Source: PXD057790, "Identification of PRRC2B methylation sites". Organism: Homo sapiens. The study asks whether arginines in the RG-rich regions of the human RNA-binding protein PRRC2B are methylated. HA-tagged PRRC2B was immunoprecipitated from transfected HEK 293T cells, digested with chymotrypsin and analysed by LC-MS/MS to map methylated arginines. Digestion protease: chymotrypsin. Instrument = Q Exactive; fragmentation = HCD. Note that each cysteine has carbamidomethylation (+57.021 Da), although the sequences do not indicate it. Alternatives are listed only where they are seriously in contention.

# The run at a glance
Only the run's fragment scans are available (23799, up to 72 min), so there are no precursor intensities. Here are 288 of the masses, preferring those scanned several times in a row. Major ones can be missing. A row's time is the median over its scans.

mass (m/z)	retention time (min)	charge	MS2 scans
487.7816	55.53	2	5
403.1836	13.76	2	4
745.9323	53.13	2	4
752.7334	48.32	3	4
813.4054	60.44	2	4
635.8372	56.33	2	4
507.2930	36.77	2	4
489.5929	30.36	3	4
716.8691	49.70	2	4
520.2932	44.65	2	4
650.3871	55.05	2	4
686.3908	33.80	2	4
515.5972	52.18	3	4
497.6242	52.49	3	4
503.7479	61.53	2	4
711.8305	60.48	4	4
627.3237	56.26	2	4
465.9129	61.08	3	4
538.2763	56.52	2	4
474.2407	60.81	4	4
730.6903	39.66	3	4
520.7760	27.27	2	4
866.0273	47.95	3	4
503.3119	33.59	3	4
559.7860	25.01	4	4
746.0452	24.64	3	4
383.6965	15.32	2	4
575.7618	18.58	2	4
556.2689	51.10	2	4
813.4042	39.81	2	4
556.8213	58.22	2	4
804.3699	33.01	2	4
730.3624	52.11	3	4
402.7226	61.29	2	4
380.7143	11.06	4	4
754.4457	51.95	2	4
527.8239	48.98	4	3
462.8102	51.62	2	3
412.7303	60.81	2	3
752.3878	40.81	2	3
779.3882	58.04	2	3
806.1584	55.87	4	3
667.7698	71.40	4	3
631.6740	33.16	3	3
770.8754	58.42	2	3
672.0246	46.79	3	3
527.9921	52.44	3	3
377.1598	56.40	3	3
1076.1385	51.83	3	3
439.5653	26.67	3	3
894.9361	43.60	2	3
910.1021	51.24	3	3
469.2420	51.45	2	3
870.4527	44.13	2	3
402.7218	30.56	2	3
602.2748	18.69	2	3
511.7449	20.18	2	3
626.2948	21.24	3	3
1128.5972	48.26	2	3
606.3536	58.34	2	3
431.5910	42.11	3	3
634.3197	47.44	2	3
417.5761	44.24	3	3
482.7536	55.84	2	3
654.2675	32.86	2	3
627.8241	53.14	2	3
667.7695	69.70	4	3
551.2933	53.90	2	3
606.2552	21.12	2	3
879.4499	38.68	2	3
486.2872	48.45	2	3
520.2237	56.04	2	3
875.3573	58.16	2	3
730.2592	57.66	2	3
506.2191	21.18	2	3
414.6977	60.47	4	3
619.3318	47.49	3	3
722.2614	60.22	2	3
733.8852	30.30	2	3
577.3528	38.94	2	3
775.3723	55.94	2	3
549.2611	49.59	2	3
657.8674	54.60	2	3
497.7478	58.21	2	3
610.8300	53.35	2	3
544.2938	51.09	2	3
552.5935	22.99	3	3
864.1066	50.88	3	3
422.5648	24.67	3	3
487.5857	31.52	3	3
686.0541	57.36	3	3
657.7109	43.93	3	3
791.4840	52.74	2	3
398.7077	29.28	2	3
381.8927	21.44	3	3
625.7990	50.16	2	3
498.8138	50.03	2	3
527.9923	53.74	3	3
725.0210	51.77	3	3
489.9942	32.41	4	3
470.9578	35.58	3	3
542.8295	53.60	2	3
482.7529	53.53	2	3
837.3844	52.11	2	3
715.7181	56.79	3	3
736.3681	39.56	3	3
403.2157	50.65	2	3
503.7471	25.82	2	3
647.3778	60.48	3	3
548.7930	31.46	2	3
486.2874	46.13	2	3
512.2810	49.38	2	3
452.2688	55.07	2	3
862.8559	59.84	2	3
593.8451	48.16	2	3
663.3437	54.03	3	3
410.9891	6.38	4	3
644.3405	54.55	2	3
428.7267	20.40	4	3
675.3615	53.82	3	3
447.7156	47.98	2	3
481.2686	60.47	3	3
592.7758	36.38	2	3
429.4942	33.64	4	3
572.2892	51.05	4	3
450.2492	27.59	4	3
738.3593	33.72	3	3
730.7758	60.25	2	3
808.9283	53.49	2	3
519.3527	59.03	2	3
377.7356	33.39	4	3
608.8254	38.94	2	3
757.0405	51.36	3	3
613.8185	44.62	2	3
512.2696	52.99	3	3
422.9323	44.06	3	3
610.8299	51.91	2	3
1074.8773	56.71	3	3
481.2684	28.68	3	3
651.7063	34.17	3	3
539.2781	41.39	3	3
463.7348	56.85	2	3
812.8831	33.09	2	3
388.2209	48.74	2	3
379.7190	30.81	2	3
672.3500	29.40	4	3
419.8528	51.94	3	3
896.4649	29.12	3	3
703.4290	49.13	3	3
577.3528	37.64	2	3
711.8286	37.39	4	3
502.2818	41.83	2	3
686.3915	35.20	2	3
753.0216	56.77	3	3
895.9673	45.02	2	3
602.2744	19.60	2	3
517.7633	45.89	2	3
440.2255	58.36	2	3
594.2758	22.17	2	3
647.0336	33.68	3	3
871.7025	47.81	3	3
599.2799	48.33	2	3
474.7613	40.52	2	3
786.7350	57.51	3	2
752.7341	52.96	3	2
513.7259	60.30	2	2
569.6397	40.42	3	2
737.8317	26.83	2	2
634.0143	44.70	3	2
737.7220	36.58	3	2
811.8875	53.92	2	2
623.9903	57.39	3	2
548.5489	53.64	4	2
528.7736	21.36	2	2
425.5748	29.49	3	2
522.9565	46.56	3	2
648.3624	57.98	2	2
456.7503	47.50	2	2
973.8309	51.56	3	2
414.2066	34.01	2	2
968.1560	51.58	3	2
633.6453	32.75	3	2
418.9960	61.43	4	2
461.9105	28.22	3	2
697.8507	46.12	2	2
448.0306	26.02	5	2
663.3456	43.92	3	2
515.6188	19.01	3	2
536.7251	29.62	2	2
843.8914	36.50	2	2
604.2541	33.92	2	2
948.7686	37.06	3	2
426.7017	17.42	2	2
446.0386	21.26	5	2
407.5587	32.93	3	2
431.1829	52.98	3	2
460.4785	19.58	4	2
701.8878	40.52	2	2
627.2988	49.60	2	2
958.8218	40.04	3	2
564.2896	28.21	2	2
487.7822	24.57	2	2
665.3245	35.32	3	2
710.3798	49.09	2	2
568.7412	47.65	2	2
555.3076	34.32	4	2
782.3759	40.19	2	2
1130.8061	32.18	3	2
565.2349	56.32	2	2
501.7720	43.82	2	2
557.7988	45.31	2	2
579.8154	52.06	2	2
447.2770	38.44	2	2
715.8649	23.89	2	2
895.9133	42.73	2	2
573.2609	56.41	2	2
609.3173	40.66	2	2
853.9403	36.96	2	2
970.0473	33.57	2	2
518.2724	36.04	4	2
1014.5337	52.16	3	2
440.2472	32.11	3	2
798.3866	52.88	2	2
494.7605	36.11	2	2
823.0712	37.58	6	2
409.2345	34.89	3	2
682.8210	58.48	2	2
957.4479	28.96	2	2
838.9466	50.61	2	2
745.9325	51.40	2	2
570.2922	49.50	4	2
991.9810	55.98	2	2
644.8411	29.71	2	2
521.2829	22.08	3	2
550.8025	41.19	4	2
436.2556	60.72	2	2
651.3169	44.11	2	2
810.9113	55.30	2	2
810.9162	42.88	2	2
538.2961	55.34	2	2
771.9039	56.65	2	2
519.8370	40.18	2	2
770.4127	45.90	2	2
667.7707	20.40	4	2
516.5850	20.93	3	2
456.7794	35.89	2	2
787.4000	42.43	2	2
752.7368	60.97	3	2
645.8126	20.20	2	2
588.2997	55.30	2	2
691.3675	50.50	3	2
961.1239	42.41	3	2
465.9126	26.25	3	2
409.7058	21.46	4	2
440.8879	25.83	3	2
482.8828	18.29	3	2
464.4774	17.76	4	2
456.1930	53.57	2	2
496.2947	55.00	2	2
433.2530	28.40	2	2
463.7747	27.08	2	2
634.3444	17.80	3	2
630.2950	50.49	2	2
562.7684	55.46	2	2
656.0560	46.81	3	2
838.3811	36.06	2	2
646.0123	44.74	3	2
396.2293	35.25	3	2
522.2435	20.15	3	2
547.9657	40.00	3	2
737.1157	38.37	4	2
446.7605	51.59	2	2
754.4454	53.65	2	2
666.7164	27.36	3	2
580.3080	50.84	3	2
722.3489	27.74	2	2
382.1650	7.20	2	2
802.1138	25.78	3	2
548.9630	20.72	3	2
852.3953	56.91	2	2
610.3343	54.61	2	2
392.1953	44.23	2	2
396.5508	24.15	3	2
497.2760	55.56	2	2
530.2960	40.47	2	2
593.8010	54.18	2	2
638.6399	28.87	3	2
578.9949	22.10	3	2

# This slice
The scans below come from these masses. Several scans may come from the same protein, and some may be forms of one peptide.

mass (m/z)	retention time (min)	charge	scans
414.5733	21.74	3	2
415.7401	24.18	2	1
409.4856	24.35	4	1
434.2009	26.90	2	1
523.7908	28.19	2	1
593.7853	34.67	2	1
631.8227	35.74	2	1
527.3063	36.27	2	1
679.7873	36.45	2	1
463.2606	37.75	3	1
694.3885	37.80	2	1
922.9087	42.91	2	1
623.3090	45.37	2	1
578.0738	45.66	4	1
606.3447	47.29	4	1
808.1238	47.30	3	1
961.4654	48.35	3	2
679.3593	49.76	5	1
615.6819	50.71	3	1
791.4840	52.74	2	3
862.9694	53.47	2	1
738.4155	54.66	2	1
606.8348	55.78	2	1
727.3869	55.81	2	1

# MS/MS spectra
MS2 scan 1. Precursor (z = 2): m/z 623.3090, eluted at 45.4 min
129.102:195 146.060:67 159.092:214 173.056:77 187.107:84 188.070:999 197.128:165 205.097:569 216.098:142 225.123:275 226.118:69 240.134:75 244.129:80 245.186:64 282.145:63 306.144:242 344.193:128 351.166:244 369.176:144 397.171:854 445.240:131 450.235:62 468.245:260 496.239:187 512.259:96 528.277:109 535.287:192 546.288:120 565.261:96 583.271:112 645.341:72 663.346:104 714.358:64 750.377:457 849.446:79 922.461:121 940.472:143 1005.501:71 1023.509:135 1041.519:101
Fragment annotation: 159.092 is imm. W, 173.056 is internal GD, 187.107 is internal VS, 197.128 is a2, 205.097 is y1, 216.098 is internal SQ, 225.123 is b2, 282.145 is b3, 306.144 is y2, 344.193 is internal SQK, 369.176 is a4, 397.171 is b4, 445.240 is internal SQKT, 468.245 is a5, 496.239 is b5, 512.259 is b10-18^2+, 535.287 is y4, 565.261 is b6-18, 583.271 is b6, 645.341 is y5-18, 663.346 is y5, 750.377 is y6, 849.446 is y7, 922.461 is b9-18, 940.472 is b9, 1023.509 is b10-18, 1041.519 is b10
Peptide: (-17.03)-QLGDVSQKTTW [99%]

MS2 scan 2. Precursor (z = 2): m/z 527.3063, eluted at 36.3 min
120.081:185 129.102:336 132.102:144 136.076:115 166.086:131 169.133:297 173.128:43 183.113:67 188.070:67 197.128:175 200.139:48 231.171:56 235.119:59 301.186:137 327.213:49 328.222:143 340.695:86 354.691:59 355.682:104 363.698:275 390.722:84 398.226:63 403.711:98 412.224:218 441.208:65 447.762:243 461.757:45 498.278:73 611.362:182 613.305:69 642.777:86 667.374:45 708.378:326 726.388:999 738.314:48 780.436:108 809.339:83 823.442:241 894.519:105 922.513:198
Fragment annotation: 132.102 is y1, 169.133 is internal PV-28, 197.128 is internal PV, 231.171 is y2, 327.213 is b3, 328.222 is y3, 354.691 is b7-18^2+, 363.698 is b7^2+, 403.711 is b8-17^2+, 412.224 is b8^2+, 461.757 is b9^2+, 611.362 is b6, 708.378 is b7-18, 726.388 is b7, 823.442 is b8, 894.519 is a9, 922.513 is b9
Peptide: LGRVGQDPVL [95%]

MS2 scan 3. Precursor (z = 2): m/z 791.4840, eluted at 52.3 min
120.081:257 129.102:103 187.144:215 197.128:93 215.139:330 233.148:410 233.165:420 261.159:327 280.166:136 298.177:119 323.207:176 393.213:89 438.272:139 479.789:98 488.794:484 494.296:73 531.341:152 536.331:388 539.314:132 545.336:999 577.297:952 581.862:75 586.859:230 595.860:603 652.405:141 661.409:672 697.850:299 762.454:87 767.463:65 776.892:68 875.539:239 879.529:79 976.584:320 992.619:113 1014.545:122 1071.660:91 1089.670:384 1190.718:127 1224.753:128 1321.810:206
Fragment annotation: 120.081 is imm. F, 215.139 is y2-18, 233.148 is y2, 233.165 is a2, 261.159 is b2, 323.207 is internal PPK, 652.405 is y12-18^2+, 661.409 is y12^2+, 1224.753 is y11, 1321.810 is y12
Peptide: IFPPKPKDVLTITL [60%]

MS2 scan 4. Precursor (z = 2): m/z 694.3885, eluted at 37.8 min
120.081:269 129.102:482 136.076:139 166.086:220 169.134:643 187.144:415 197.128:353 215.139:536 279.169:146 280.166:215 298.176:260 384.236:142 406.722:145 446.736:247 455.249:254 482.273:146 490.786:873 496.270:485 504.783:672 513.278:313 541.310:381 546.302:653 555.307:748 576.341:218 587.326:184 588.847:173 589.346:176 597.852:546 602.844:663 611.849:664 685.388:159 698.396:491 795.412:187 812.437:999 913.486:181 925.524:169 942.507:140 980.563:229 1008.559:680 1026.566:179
Fragment annotation: 120.081 is imm. F, 166.086 is y1, 169.134 is internal PV-28, 187.144 is internal TI-28, 197.128 is internal PV, 215.139 is internal TI, 279.169 is y2, 280.166 is internal PVT-18, 298.176 is internal PVT, 384.236 is b3, 406.722 is b7^2+, 446.736 is b8-17^2+, 455.249 is b8^2+, 496.270 is b9-17^2+, 504.783 is b9^2+, 513.278 is b4, 546.302 is b10-18^2+, 555.307 is b10^2+, 576.341 is y5, 602.844 is b11-18^2+, 611.849 is b11^2+, 685.388 is precursor-18^2+, 698.396 is b6, 795.412 is b7-17, 812.437 is b7, 980.563 is a9, 1008.559 is b9
Peptide: RQVEGKNPVTIF [99%]

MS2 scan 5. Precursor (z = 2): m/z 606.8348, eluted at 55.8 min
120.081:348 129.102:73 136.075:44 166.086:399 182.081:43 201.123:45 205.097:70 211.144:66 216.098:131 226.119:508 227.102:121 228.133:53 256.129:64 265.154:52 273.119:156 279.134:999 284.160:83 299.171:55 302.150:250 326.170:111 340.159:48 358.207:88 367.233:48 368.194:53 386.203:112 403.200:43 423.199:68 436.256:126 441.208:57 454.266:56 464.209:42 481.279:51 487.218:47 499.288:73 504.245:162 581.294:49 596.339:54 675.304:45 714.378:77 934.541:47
Fragment annotation: 136.075 is imm. Y, 182.081 is y1, 211.144 is internal LP, 216.098 is b2, 226.119 is internal PQ, 273.119 is b3, 279.134 is y2, 299.171 is internal QGL, 358.207 is a4, 368.194 is b4-18, 386.203 is b4, 436.256 is internal PLPQ, 481.279 is b5-18, 487.218 is y4-17, 499.288 is b5, 504.245 is y4, 596.339 is b6, 714.378 is y6, 934.541 is b9
Peptide: SQGLLPLPQPY [99%]

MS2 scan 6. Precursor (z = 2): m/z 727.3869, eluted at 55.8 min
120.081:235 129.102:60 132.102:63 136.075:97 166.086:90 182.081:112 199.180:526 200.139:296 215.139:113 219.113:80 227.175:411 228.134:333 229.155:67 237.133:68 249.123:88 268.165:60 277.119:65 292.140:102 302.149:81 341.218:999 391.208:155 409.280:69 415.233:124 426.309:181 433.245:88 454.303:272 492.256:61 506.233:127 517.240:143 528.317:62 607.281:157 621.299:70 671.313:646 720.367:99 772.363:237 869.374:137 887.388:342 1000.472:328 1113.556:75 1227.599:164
Fragment annotation: 120.081 is imm. F, 166.086 is y1, 199.180 is a2, 200.139 is internal LN-28, 227.175 is b2, 228.134 is internal LN, 237.133 is internal HV, 292.140 is internal PGH, 341.218 is b3, 391.208 is internal PGHV, 426.309 is a4, 454.303 is b4, 506.233 is internal PGHVD, 517.240 is y4, 671.313 is y6, 772.363 is y7, 869.374 is y8-18, 887.388 is y8, 1000.472 is y9, 1113.556 is y10, 1227.599 is y11
Peptide: LLNLIDTPGHVDF [99%]

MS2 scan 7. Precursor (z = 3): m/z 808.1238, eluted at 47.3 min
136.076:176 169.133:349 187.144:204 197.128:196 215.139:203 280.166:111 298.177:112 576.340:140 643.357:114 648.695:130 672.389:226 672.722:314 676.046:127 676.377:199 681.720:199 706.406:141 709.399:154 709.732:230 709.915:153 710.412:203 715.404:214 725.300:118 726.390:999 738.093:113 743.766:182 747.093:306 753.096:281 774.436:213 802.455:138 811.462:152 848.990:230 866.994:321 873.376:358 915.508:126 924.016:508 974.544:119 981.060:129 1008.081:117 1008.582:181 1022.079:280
Against scan 4, this peptide measures about 1034.59 Da heavier. The peaks in common include scan 4's y5. Shifted by that mass, divided by the ion's charge: that scan's b7^2+ to 924.016 (b17^2+ here), b9^2+ to 1022.079 (b19^2+ here).
Fragment annotation: 280.166 is internal PVT-18, 298.177 is internal PVT, 576.340 is y5, 709.915 is b13^2+, 710.412 is b13^2+ iso1, 726.390 is b7, 774.436 is b14^2+, 802.455 is precursor-17^3+, 848.990 is y15^2+, 866.994 is b16^2+, 915.508 is b17-17^2+, 924.016 is b17^2+, 1022.079 is b19^2+
Peptide: LGRVGQDPVLRQVEGKNPVTIF [90%]

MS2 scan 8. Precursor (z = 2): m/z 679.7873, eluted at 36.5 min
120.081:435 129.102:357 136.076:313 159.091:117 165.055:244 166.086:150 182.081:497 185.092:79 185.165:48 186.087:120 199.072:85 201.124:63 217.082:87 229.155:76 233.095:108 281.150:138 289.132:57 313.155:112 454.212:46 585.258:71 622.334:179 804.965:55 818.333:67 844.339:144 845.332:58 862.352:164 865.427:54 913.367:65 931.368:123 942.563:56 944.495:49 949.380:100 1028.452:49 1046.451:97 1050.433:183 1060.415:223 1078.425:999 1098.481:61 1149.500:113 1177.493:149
Fragment annotation: 136.076 is imm. Y, 159.091 is imm. W, 182.081 is y1, 199.072 is internal SE-18, 217.082 is internal SE, 233.095 is a2, 281.150 is y2, 585.258 is b4-18, 844.339 is b7-18, 845.332 is b7-17, 862.352 is b7, 931.368 is b8-18, 949.380 is b8, 1050.433 is a9, 1060.415 is b9-18, 1078.425 is b9, 1098.481 is y9, 1149.500 is a10, 1177.493 is b10
Peptide: EMWRSGDSEVY [99%]

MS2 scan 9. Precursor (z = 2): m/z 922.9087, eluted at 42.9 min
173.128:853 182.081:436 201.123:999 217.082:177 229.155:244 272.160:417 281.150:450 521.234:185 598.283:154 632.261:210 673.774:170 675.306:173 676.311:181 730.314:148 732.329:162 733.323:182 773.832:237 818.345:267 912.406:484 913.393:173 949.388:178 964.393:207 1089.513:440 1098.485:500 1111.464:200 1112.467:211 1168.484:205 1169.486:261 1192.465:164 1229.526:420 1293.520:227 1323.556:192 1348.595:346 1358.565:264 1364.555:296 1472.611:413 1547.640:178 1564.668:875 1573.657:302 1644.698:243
Relative to scan 8, this peptide measures about 486.24 Da heavier. Shared peaks include scan 8's y1, y2 and y9. Moved by the same mass: scan 8's b7 to 1348.595 (b12 here), b9 to 1564.668 (b14 here).
Fragment annotation: 173.128 is a2, 182.081 is y1, 201.123 is b2, 217.082 is internal SE, 272.160 is b3, 281.150 is y2, 598.283 is b6-18, 730.314 is b7-17, 773.832 is b14-18^2+, 912.406 is y8, 1089.513 is b9, 1098.485 is y9, 1229.526 is y10, 1348.595 is b12, 1358.565 is y11, 1472.611 is y12, 1547.640 is b14-17, 1564.668 is b14, 1573.657 is y13, 1644.698 is y14
Peptide: SLATNEMWRSGDSEVY [99%]

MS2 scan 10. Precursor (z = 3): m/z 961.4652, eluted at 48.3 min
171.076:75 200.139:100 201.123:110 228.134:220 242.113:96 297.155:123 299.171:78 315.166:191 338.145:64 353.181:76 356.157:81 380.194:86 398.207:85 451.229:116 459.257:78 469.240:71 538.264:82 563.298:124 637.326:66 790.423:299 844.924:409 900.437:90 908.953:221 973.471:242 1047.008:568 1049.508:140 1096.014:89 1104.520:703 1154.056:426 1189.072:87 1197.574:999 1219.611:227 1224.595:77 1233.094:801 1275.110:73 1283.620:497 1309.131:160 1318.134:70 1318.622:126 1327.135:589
Fragment annotation: 200.139 is a3, 201.123 is internal IS, 228.134 is b3, 297.155 is b4-18, 315.166 is b4, 398.207 is b5-18, 469.240 is b6-18, 563.298 is y5, 790.423 is y7, 844.924 is y16^2+, 900.437 is y17-17^2+, 908.953 is y17^2+, 973.471 is y18^2+, 1047.008 is y19^2+, 1049.508 is y10, 1096.014 is y20-17^2+, 1104.520 is y20^2+, 1154.056 is y21^2+, 1189.072 is y22-17^2+, 1197.574 is y22^2+, 1219.611 is y12, 1233.094 is y23^2+, 1275.110 is y24-17^2+, 1283.620 is y24^2+, 1318.134 is y25-18^2+, 1318.622 is y25-17^2+, 1327.135 is y25^2+
Peptide: GGISTASVDFEQPTRDGLGSDNIGSRML as its M+2 isotope [99%]

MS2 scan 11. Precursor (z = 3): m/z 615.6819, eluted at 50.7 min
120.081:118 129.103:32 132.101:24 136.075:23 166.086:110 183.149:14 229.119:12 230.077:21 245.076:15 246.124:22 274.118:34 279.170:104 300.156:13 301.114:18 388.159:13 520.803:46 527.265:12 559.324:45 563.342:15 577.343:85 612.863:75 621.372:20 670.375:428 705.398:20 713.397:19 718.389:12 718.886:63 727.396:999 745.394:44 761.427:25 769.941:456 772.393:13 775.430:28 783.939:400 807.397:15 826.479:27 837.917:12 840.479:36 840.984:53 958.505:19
Fragment annotation: 120.081 is imm. F, 166.086 is y1, 230.077 is internal DN, 279.170 is y2, 300.156 is internal IAD, 301.114 is internal ADN, 520.803 is b9^2+, 577.343 is b10^2+, 612.863 is b11^2+, 670.375 is b12^2+, 718.389 is b13-18^2+, 718.886 is b13-17^2+, 727.396 is b13^2+, 775.430 is b14-17^2+, 783.939 is b14^2+, 840.479 is b15^2+, 840.984 is b15^2+ iso1
Peptide: NVRRQATTIIADNIIF [99%]

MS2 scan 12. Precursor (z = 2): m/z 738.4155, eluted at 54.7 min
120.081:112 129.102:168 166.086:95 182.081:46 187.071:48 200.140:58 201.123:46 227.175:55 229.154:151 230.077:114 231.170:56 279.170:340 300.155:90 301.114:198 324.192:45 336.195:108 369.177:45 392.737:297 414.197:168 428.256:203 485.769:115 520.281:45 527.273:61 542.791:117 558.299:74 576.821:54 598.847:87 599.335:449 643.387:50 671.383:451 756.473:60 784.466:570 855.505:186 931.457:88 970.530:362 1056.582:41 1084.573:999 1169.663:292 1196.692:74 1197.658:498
Compared with scan 11, the neutral mass is about 369.21 Da lighter. Recurring here: scan 11's y1 and y2. Shifted by that mass, divided by the ion's charge: that scan's b9^2+ to 336.195 (b6^2+ here), b10^2+ to 392.737 (b7^2+ here), b11^2+ to 428.256 (b8^2+ here), b12^2+ to 485.769 (b9^2+ here), b13^2+ to 542.791 (b10^2+ here).
Fragment annotation: 120.081 is imm. F, 166.086 is y1, 187.071 is internal AD, 227.175 is internal II, 230.077 is internal DN, 279.170 is y2, 300.155 is internal IAD, 301.114 is internal ADN, 336.195 is b6^2+, 392.737 is b7^2+, 414.197 is internal IADN, 428.256 is b8^2+, 485.769 is b9^2+, 542.791 is b10^2+, 558.299 is b5, 599.335 is b11^2+, 643.387 is a6, 671.383 is b6, 756.473 is a7, 784.466 is b7, 855.505 is b8, 970.530 is b9, 1056.582 is a10, 1084.573 is b10, 1169.663 is a11, 1197.658 is b11
Peptide: RQATTIIADNIIF [99%]

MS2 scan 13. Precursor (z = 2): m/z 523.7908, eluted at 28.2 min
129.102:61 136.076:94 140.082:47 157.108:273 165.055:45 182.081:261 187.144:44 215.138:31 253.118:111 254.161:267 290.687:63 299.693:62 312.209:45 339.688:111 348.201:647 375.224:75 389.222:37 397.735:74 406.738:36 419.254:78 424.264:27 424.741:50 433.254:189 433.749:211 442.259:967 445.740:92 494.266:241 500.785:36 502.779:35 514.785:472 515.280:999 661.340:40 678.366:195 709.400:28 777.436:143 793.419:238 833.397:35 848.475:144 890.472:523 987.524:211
Fragment annotation: 136.076 is imm. Y, 182.081 is y1, 253.118 is y2, 254.161 is b2, 290.687 is b5^2+, 339.688 is b6-17^2+, 348.201 is b6^2+, 389.222 is b7-17^2+, 397.735 is b7^2+, 424.264 is b4, 424.741 is b8-17^2+, 433.254 is b8^2+, 445.740 is y8^2+, 514.785 is precursor-18^2+, 515.280 is precursor-17^2+, 678.366 is b6-17, 777.436 is b7-17, 793.419 is y7, 848.475 is b8-17, 890.472 is y8
Peptide: RPGLRDVAY [98%]

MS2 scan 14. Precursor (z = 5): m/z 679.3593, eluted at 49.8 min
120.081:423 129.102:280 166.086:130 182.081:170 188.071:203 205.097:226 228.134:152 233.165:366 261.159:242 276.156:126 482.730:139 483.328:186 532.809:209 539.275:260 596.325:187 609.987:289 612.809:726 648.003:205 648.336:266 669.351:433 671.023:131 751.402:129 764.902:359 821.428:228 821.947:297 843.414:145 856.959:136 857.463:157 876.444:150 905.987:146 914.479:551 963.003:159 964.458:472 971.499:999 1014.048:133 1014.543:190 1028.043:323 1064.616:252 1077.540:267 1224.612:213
Fragment annotation: 120.081 is imm. F, 228.134 is internal NI, 233.165 is internal IF-28, 261.159 is internal IF, 276.156 is y2, 482.730 is y8^2+, 539.275 is y9^2+, 609.987 is b16^3+, 612.809 is y10^2+, 648.003 is b17^3+, 648.336 is b17^3+ iso1, 669.351 is y11^2+, 764.902 is b13^2+, 856.959 is b15^2+, 857.463 is b15^2+ iso1, 914.479 is b16^2+, 964.458 is y8, 971.499 is b17^2+, 1028.043 is b18^2+, 1077.540 is y9, 1224.612 is y10
Peptide: MDKNNVRRQATTIIADNIIFLSDQTKEKE as its M+1 isotope [90%]

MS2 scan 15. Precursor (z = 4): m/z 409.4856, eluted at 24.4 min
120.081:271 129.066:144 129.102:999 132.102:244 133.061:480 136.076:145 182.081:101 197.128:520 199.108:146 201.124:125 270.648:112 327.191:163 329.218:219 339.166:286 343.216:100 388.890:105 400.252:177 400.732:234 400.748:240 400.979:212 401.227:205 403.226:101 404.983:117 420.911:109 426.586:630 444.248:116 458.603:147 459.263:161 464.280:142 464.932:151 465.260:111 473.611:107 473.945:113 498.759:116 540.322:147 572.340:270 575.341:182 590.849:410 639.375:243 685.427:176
Fragment annotation: no ion series assigned
Peptide: no peptide assigned

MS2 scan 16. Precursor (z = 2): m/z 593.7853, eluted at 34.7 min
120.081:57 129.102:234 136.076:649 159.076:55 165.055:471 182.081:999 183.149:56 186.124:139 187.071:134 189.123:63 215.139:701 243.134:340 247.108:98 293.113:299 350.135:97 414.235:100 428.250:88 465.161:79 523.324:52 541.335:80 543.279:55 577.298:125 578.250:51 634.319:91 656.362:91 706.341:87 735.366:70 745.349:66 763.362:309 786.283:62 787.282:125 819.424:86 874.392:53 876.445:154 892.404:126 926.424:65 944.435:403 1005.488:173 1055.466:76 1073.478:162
Fragment annotation: 136.076 is imm. Y, 159.076 is internal EG-28, 182.081 is y1, 186.124 is internal GK, 187.071 is internal EG, 215.139 is a2, 243.134 is b2, 293.113 is y2-18, 350.135 is y3-18, 414.235 is internal GKID, 428.250 is b4, 465.161 is internal DYGE, 523.324 is b5-18, 541.335 is b5, 656.362 is b6, 819.424 is b7, 876.445 is b8, 926.424 is y8-18, 944.435 is y8, 1005.488 is b9, 1055.466 is y9-18, 1073.478 is y9
Peptide: LEGKIDYGEY [99%]

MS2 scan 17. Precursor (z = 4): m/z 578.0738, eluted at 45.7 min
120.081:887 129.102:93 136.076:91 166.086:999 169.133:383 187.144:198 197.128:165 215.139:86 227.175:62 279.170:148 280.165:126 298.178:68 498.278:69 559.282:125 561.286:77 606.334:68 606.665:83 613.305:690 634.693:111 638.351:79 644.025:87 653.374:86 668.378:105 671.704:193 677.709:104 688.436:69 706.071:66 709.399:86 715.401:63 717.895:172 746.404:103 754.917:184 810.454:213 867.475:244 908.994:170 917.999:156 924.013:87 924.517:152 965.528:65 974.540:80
Relative to scan 7, the neutral mass is about 113.08 Da lighter. Shifted by that mass, divided by the ion's charge: scan 7's b7 to 613.305 (b6 here), b13^2+ to 653.374 (b12^2+ here), b14^2+ to 717.895 (b13^2+ here), b16^2+ to 810.454 (b15^2+ here), b17^2+ to 867.475 (b16^2+ here).
Fragment annotation: 120.081 is imm. F, 166.086 is y1, 169.133 is internal PV-28, 187.144 is internal TI-28, 197.128 is internal PV, 215.139 is internal TI, 279.170 is y2, 280.165 is internal PVT-18, 298.178 is internal PVT, 498.278 is b5, 613.305 is b6, 644.025 is b18^3+, 653.374 is b12^2+, 677.709 is b19^3+, 715.401 is b20^3+, 717.895 is b13^2+, 746.404 is b14^2+, 810.454 is b15^2+, 867.475 is b16^2+, 965.528 is b18^2+
Peptide: GRVGQDPVLRQVEGKNPVTIF [99%]

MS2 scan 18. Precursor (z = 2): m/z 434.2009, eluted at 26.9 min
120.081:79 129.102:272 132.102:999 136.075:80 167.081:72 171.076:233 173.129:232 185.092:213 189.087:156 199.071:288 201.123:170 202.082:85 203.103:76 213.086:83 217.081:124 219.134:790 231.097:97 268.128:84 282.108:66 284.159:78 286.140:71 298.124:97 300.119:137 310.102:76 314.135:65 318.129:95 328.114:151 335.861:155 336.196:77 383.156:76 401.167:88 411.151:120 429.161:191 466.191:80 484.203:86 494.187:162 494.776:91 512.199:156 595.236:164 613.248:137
Fragment annotation: 132.102 is y1, 185.092 is internal TT-18, 189.087 is a2, 199.071 is b2-18, 201.123 is y2-18, 203.103 is internal TT, 213.086 is internal ET-18, 217.081 is b2, 219.134 is y2, 231.097 is internal ET, 318.129 is a3, 328.114 is b3-18, 429.161 is b4-18
Peptide: ESETTTSL [55%]

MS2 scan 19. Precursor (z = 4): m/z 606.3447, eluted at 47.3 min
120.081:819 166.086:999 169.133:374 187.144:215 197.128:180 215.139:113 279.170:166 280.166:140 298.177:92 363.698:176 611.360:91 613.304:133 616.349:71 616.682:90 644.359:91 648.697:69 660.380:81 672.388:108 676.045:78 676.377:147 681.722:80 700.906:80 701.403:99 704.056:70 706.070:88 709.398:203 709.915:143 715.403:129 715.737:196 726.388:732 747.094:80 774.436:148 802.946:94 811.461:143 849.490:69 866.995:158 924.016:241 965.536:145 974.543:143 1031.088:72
Same neutral mass as scan 7, in a different charge state and at about the same time. The peaks in common include scan 7's b7, b13^2+, b14^2+, b16^2+ and b17^2+.
Fragment annotation: 120.081 is imm. F, 166.086 is y1, 169.133 is internal PV-28, 187.144 is internal TI-28, 197.128 is internal PV, 215.139 is internal TI, 279.170 is y2, 280.166 is internal PVT-18, 298.177 is internal PVT, 363.698 is b7^2+, 611.360 is b6, 648.697 is b18^3+, 660.380 is b12^2+, 681.722 is b19^3+, 700.906 is b13-18^2+, 701.403 is b13-17^2+, 709.915 is b13^2+, 715.403 is b20^3+, 715.737 is b20^3+ iso1, 726.388 is b7, 774.436 is b14^2+, 802.946 is b15^2+, 866.995 is b16^2+, 924.016 is b17^2+
Peptide: LGRVGQDPVLRQVEGKNPVTIF [99%]

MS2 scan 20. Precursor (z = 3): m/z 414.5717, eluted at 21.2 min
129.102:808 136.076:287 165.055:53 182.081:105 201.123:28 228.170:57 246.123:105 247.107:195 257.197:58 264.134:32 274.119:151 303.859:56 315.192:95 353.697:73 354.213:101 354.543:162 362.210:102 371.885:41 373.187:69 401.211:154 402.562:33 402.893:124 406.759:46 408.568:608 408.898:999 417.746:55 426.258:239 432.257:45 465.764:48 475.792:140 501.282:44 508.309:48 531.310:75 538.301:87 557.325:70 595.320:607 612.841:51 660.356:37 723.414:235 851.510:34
Fragment annotation: 136.076 is imm. Y, 182.081 is y1, 228.170 is internal VK, 257.197 is internal KK, 264.134 is a2, 274.119 is b2-18, 315.192 is b5-18^2+, 353.697 is y6-17^2+, 362.210 is y6^2+, 371.885 is y9^3+, 373.187 is b3-18, 408.568 is precursor-18^3+, 408.898 is precursor-17^3+, 417.746 is y7-17^2+, 426.258 is y7^2+, 465.764 is b8-17^2+, 475.792 is y8^2+, 501.282 is b4-18, 538.301 is y4, 557.325 is y9^2+, 595.320 is y5, 723.414 is y6, 851.510 is y7
Peptide: QYVKKGSRIY [99%]

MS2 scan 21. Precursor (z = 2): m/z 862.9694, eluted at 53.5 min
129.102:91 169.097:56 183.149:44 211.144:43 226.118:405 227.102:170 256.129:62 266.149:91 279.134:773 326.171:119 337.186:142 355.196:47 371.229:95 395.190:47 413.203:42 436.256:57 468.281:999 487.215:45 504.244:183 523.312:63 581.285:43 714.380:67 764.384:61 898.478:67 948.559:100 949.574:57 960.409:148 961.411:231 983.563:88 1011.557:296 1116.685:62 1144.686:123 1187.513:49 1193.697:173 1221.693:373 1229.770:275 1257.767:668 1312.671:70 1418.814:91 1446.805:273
Relative to scan 5, the neutral mass is about 512.27 Da heavier. Recurring here: that scan's y2, y4 and y6. Moved by the same mass: that scan's b4 to 898.478 (b9 here), b5 to 1011.557 (b10 here), b9 to 1446.805 (b14 here).
Fragment annotation: 279.134 is y2, 436.256 is internal PLPQ, 487.215 is y4-17, 504.244 is y4, 714.380 is y6, 898.478 is b9, 983.563 is a10, 1011.557 is b10, 1193.697 is a12, 1221.693 is b12, 1418.814 is a14, 1446.805 is b14
Peptide: GGRELSQGLLPLPQPY [90%]

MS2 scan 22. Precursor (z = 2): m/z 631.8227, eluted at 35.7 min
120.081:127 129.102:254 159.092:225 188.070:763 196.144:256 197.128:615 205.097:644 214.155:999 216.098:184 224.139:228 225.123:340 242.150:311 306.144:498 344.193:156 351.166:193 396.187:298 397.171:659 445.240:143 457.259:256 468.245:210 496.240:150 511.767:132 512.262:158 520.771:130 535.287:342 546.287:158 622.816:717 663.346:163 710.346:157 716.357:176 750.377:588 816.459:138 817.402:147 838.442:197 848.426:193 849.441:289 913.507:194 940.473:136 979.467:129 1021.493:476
Compared with scan 1, this peptide measures about 17.03 Da heavier. Recurring here: scan 1's y1, y2, y4, y5, y6 and y7. Moved by the same mass: scan 1's b2 to 242.150.
Fragment annotation: 159.092 is imm. W, 205.097 is y1, 214.155 is a2, 216.098 is internal SQ, 224.139 is b2-18, 225.123 is b2-17, 242.150 is b2, 306.144 is y2, 344.193 is internal SQK, 396.187 is b4-18, 397.171 is b4-17, 445.240 is internal SQKT, 496.240 is b5-17, 520.771 is b10-18^2+, 535.287 is y4, 622.816 is precursor-18^2+, 663.346 is y5, 710.346 is b7-18, 750.377 is y6, 838.442 is b8-18, 849.441 is y7, 940.473 is b9-17, 1021.493 is y9
Peptide: QLGDVSQKTTW [99%]

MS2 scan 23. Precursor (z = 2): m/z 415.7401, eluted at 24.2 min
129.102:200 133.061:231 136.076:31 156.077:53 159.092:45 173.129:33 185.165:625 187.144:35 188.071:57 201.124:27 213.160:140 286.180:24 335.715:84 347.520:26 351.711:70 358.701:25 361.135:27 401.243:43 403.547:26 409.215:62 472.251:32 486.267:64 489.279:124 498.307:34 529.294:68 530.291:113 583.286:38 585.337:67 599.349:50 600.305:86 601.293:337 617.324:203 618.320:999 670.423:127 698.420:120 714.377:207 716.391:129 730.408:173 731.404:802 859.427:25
Fragment annotation: 133.061 is y1, 173.129 is internal SL-28, 185.165 is a2, 201.124 is internal SL, 213.160 is b2, 472.251 is y4-17, 486.267 is internal LERS, 489.279 is y4, 498.307 is b4, 585.337 is b5, 600.305 is y5-18, 601.293 is y5-17, 618.320 is y5, 670.423 is a6, 698.420 is b6, 714.377 is y6-17, 731.404 is y6
Peptide: VLERSLN [99%]

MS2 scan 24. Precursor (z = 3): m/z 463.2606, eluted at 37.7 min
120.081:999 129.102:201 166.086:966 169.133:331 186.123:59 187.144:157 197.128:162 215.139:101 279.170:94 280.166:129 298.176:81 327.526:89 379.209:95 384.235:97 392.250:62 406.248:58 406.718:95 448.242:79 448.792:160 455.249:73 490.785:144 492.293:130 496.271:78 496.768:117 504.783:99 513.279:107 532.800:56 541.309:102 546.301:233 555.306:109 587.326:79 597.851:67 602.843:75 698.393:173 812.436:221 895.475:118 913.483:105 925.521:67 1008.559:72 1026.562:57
The same neutral mass as scan 4, at another charge and at about the same time. Shared peaks include scan 4's b7, b7^2+, b8^2+, b9, b9^2+, b10^2+, y1 and y2.
Fragment annotation: 120.081 is imm. F, 166.086 is y1, 169.133 is internal PV-28, 186.123 is internal GK, 187.144 is internal TI-28, 197.128 is internal PV, 215.139 is internal TI, 279.170 is y2, 280.166 is internal PVT-18, 298.176 is internal PVT, 384.235 is b3, 406.718 is b7^2+, 455.249 is b8^2+, 496.271 is b9-17^2+, 504.783 is b9^2+, 513.279 is b4, 546.301 is b10-18^2+, 555.306 is b10^2+, 602.843 is b11-18^2+, 698.393 is b6, 812.436 is b7, 1008.559 is b9
Peptide: RQVEGKNPVTIF [99%]

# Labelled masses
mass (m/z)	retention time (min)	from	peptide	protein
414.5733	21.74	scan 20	QYVKKGSRIY	SSBP1
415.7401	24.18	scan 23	VLERSLN	SSBP1
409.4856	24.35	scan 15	no label	-
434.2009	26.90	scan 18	ESETTTSL (uncertain)	SSBP1, if the peptide is right
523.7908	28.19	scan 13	RPGLRDVAY	SSBP1
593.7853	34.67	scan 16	LEGKIDYGEY	SSBP1
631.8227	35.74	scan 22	QLGDVSQKTTW	SSBP1
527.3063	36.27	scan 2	LGRVGQDPVL	SSBP1
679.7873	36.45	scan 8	EMWRSGDSEVY	SSBP1
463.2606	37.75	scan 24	RQVEGKNPVTIF	SSBP1
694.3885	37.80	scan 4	RQVEGKNPVTIF	SSBP1
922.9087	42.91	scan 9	SLATNEMWRSGDSEVY	SSBP1
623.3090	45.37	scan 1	(-17.03)-QLGDVSQKTTW	SSBP1
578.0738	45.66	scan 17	GRVGQDPVLRQVEGKNPVTIF	SSBP1
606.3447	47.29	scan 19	LGRVGQDPVLRQVEGKNPVTIF	SSBP1
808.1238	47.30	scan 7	LGRVGQDPVLRQVEGKNPVTIF	SSBP1
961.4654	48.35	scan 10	GGISTASVDFEQPTRDGLGSDNIGSRML as its M+2 isotope	RBM10
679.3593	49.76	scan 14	MDKNNVRRQATTIIADNIIFLSDQTKEKE as its M+1 isotope	SSBP1
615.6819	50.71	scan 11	NVRRQATTIIADNIIF	SSBP1
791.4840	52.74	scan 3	IFPPKPKDVLTITL (uncertain)	-
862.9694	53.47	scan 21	GGRELSQGLLPLPQPY	RBM10
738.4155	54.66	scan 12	RQATTIIADNIIF	SSBP1
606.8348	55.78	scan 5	SQGLLPLPQPY	RBM10
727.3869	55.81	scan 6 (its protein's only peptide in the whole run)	LLNLIDTPGHVDF	GUF1 (rests on one peptide)

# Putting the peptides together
- Scans 1, 2, 4, 7, 8, 9, 11, 12, 13, 14, 16, 17, 19, 20, 22, 23 and 24: 14 peptides of Single-stranded DNA-binding protein, mitochondrial (SSBP1, Q04837). These scans cover residues 25-31, 36-84 and 91-148 of its 148 residues. Scan 18 may belong here too.
- Scans 5, 10 and 21: 3 peptides of RNA-binding protein 10 (RBM10, P98175). These scans cover residues 261-276 and 839-866 of its 930 residues.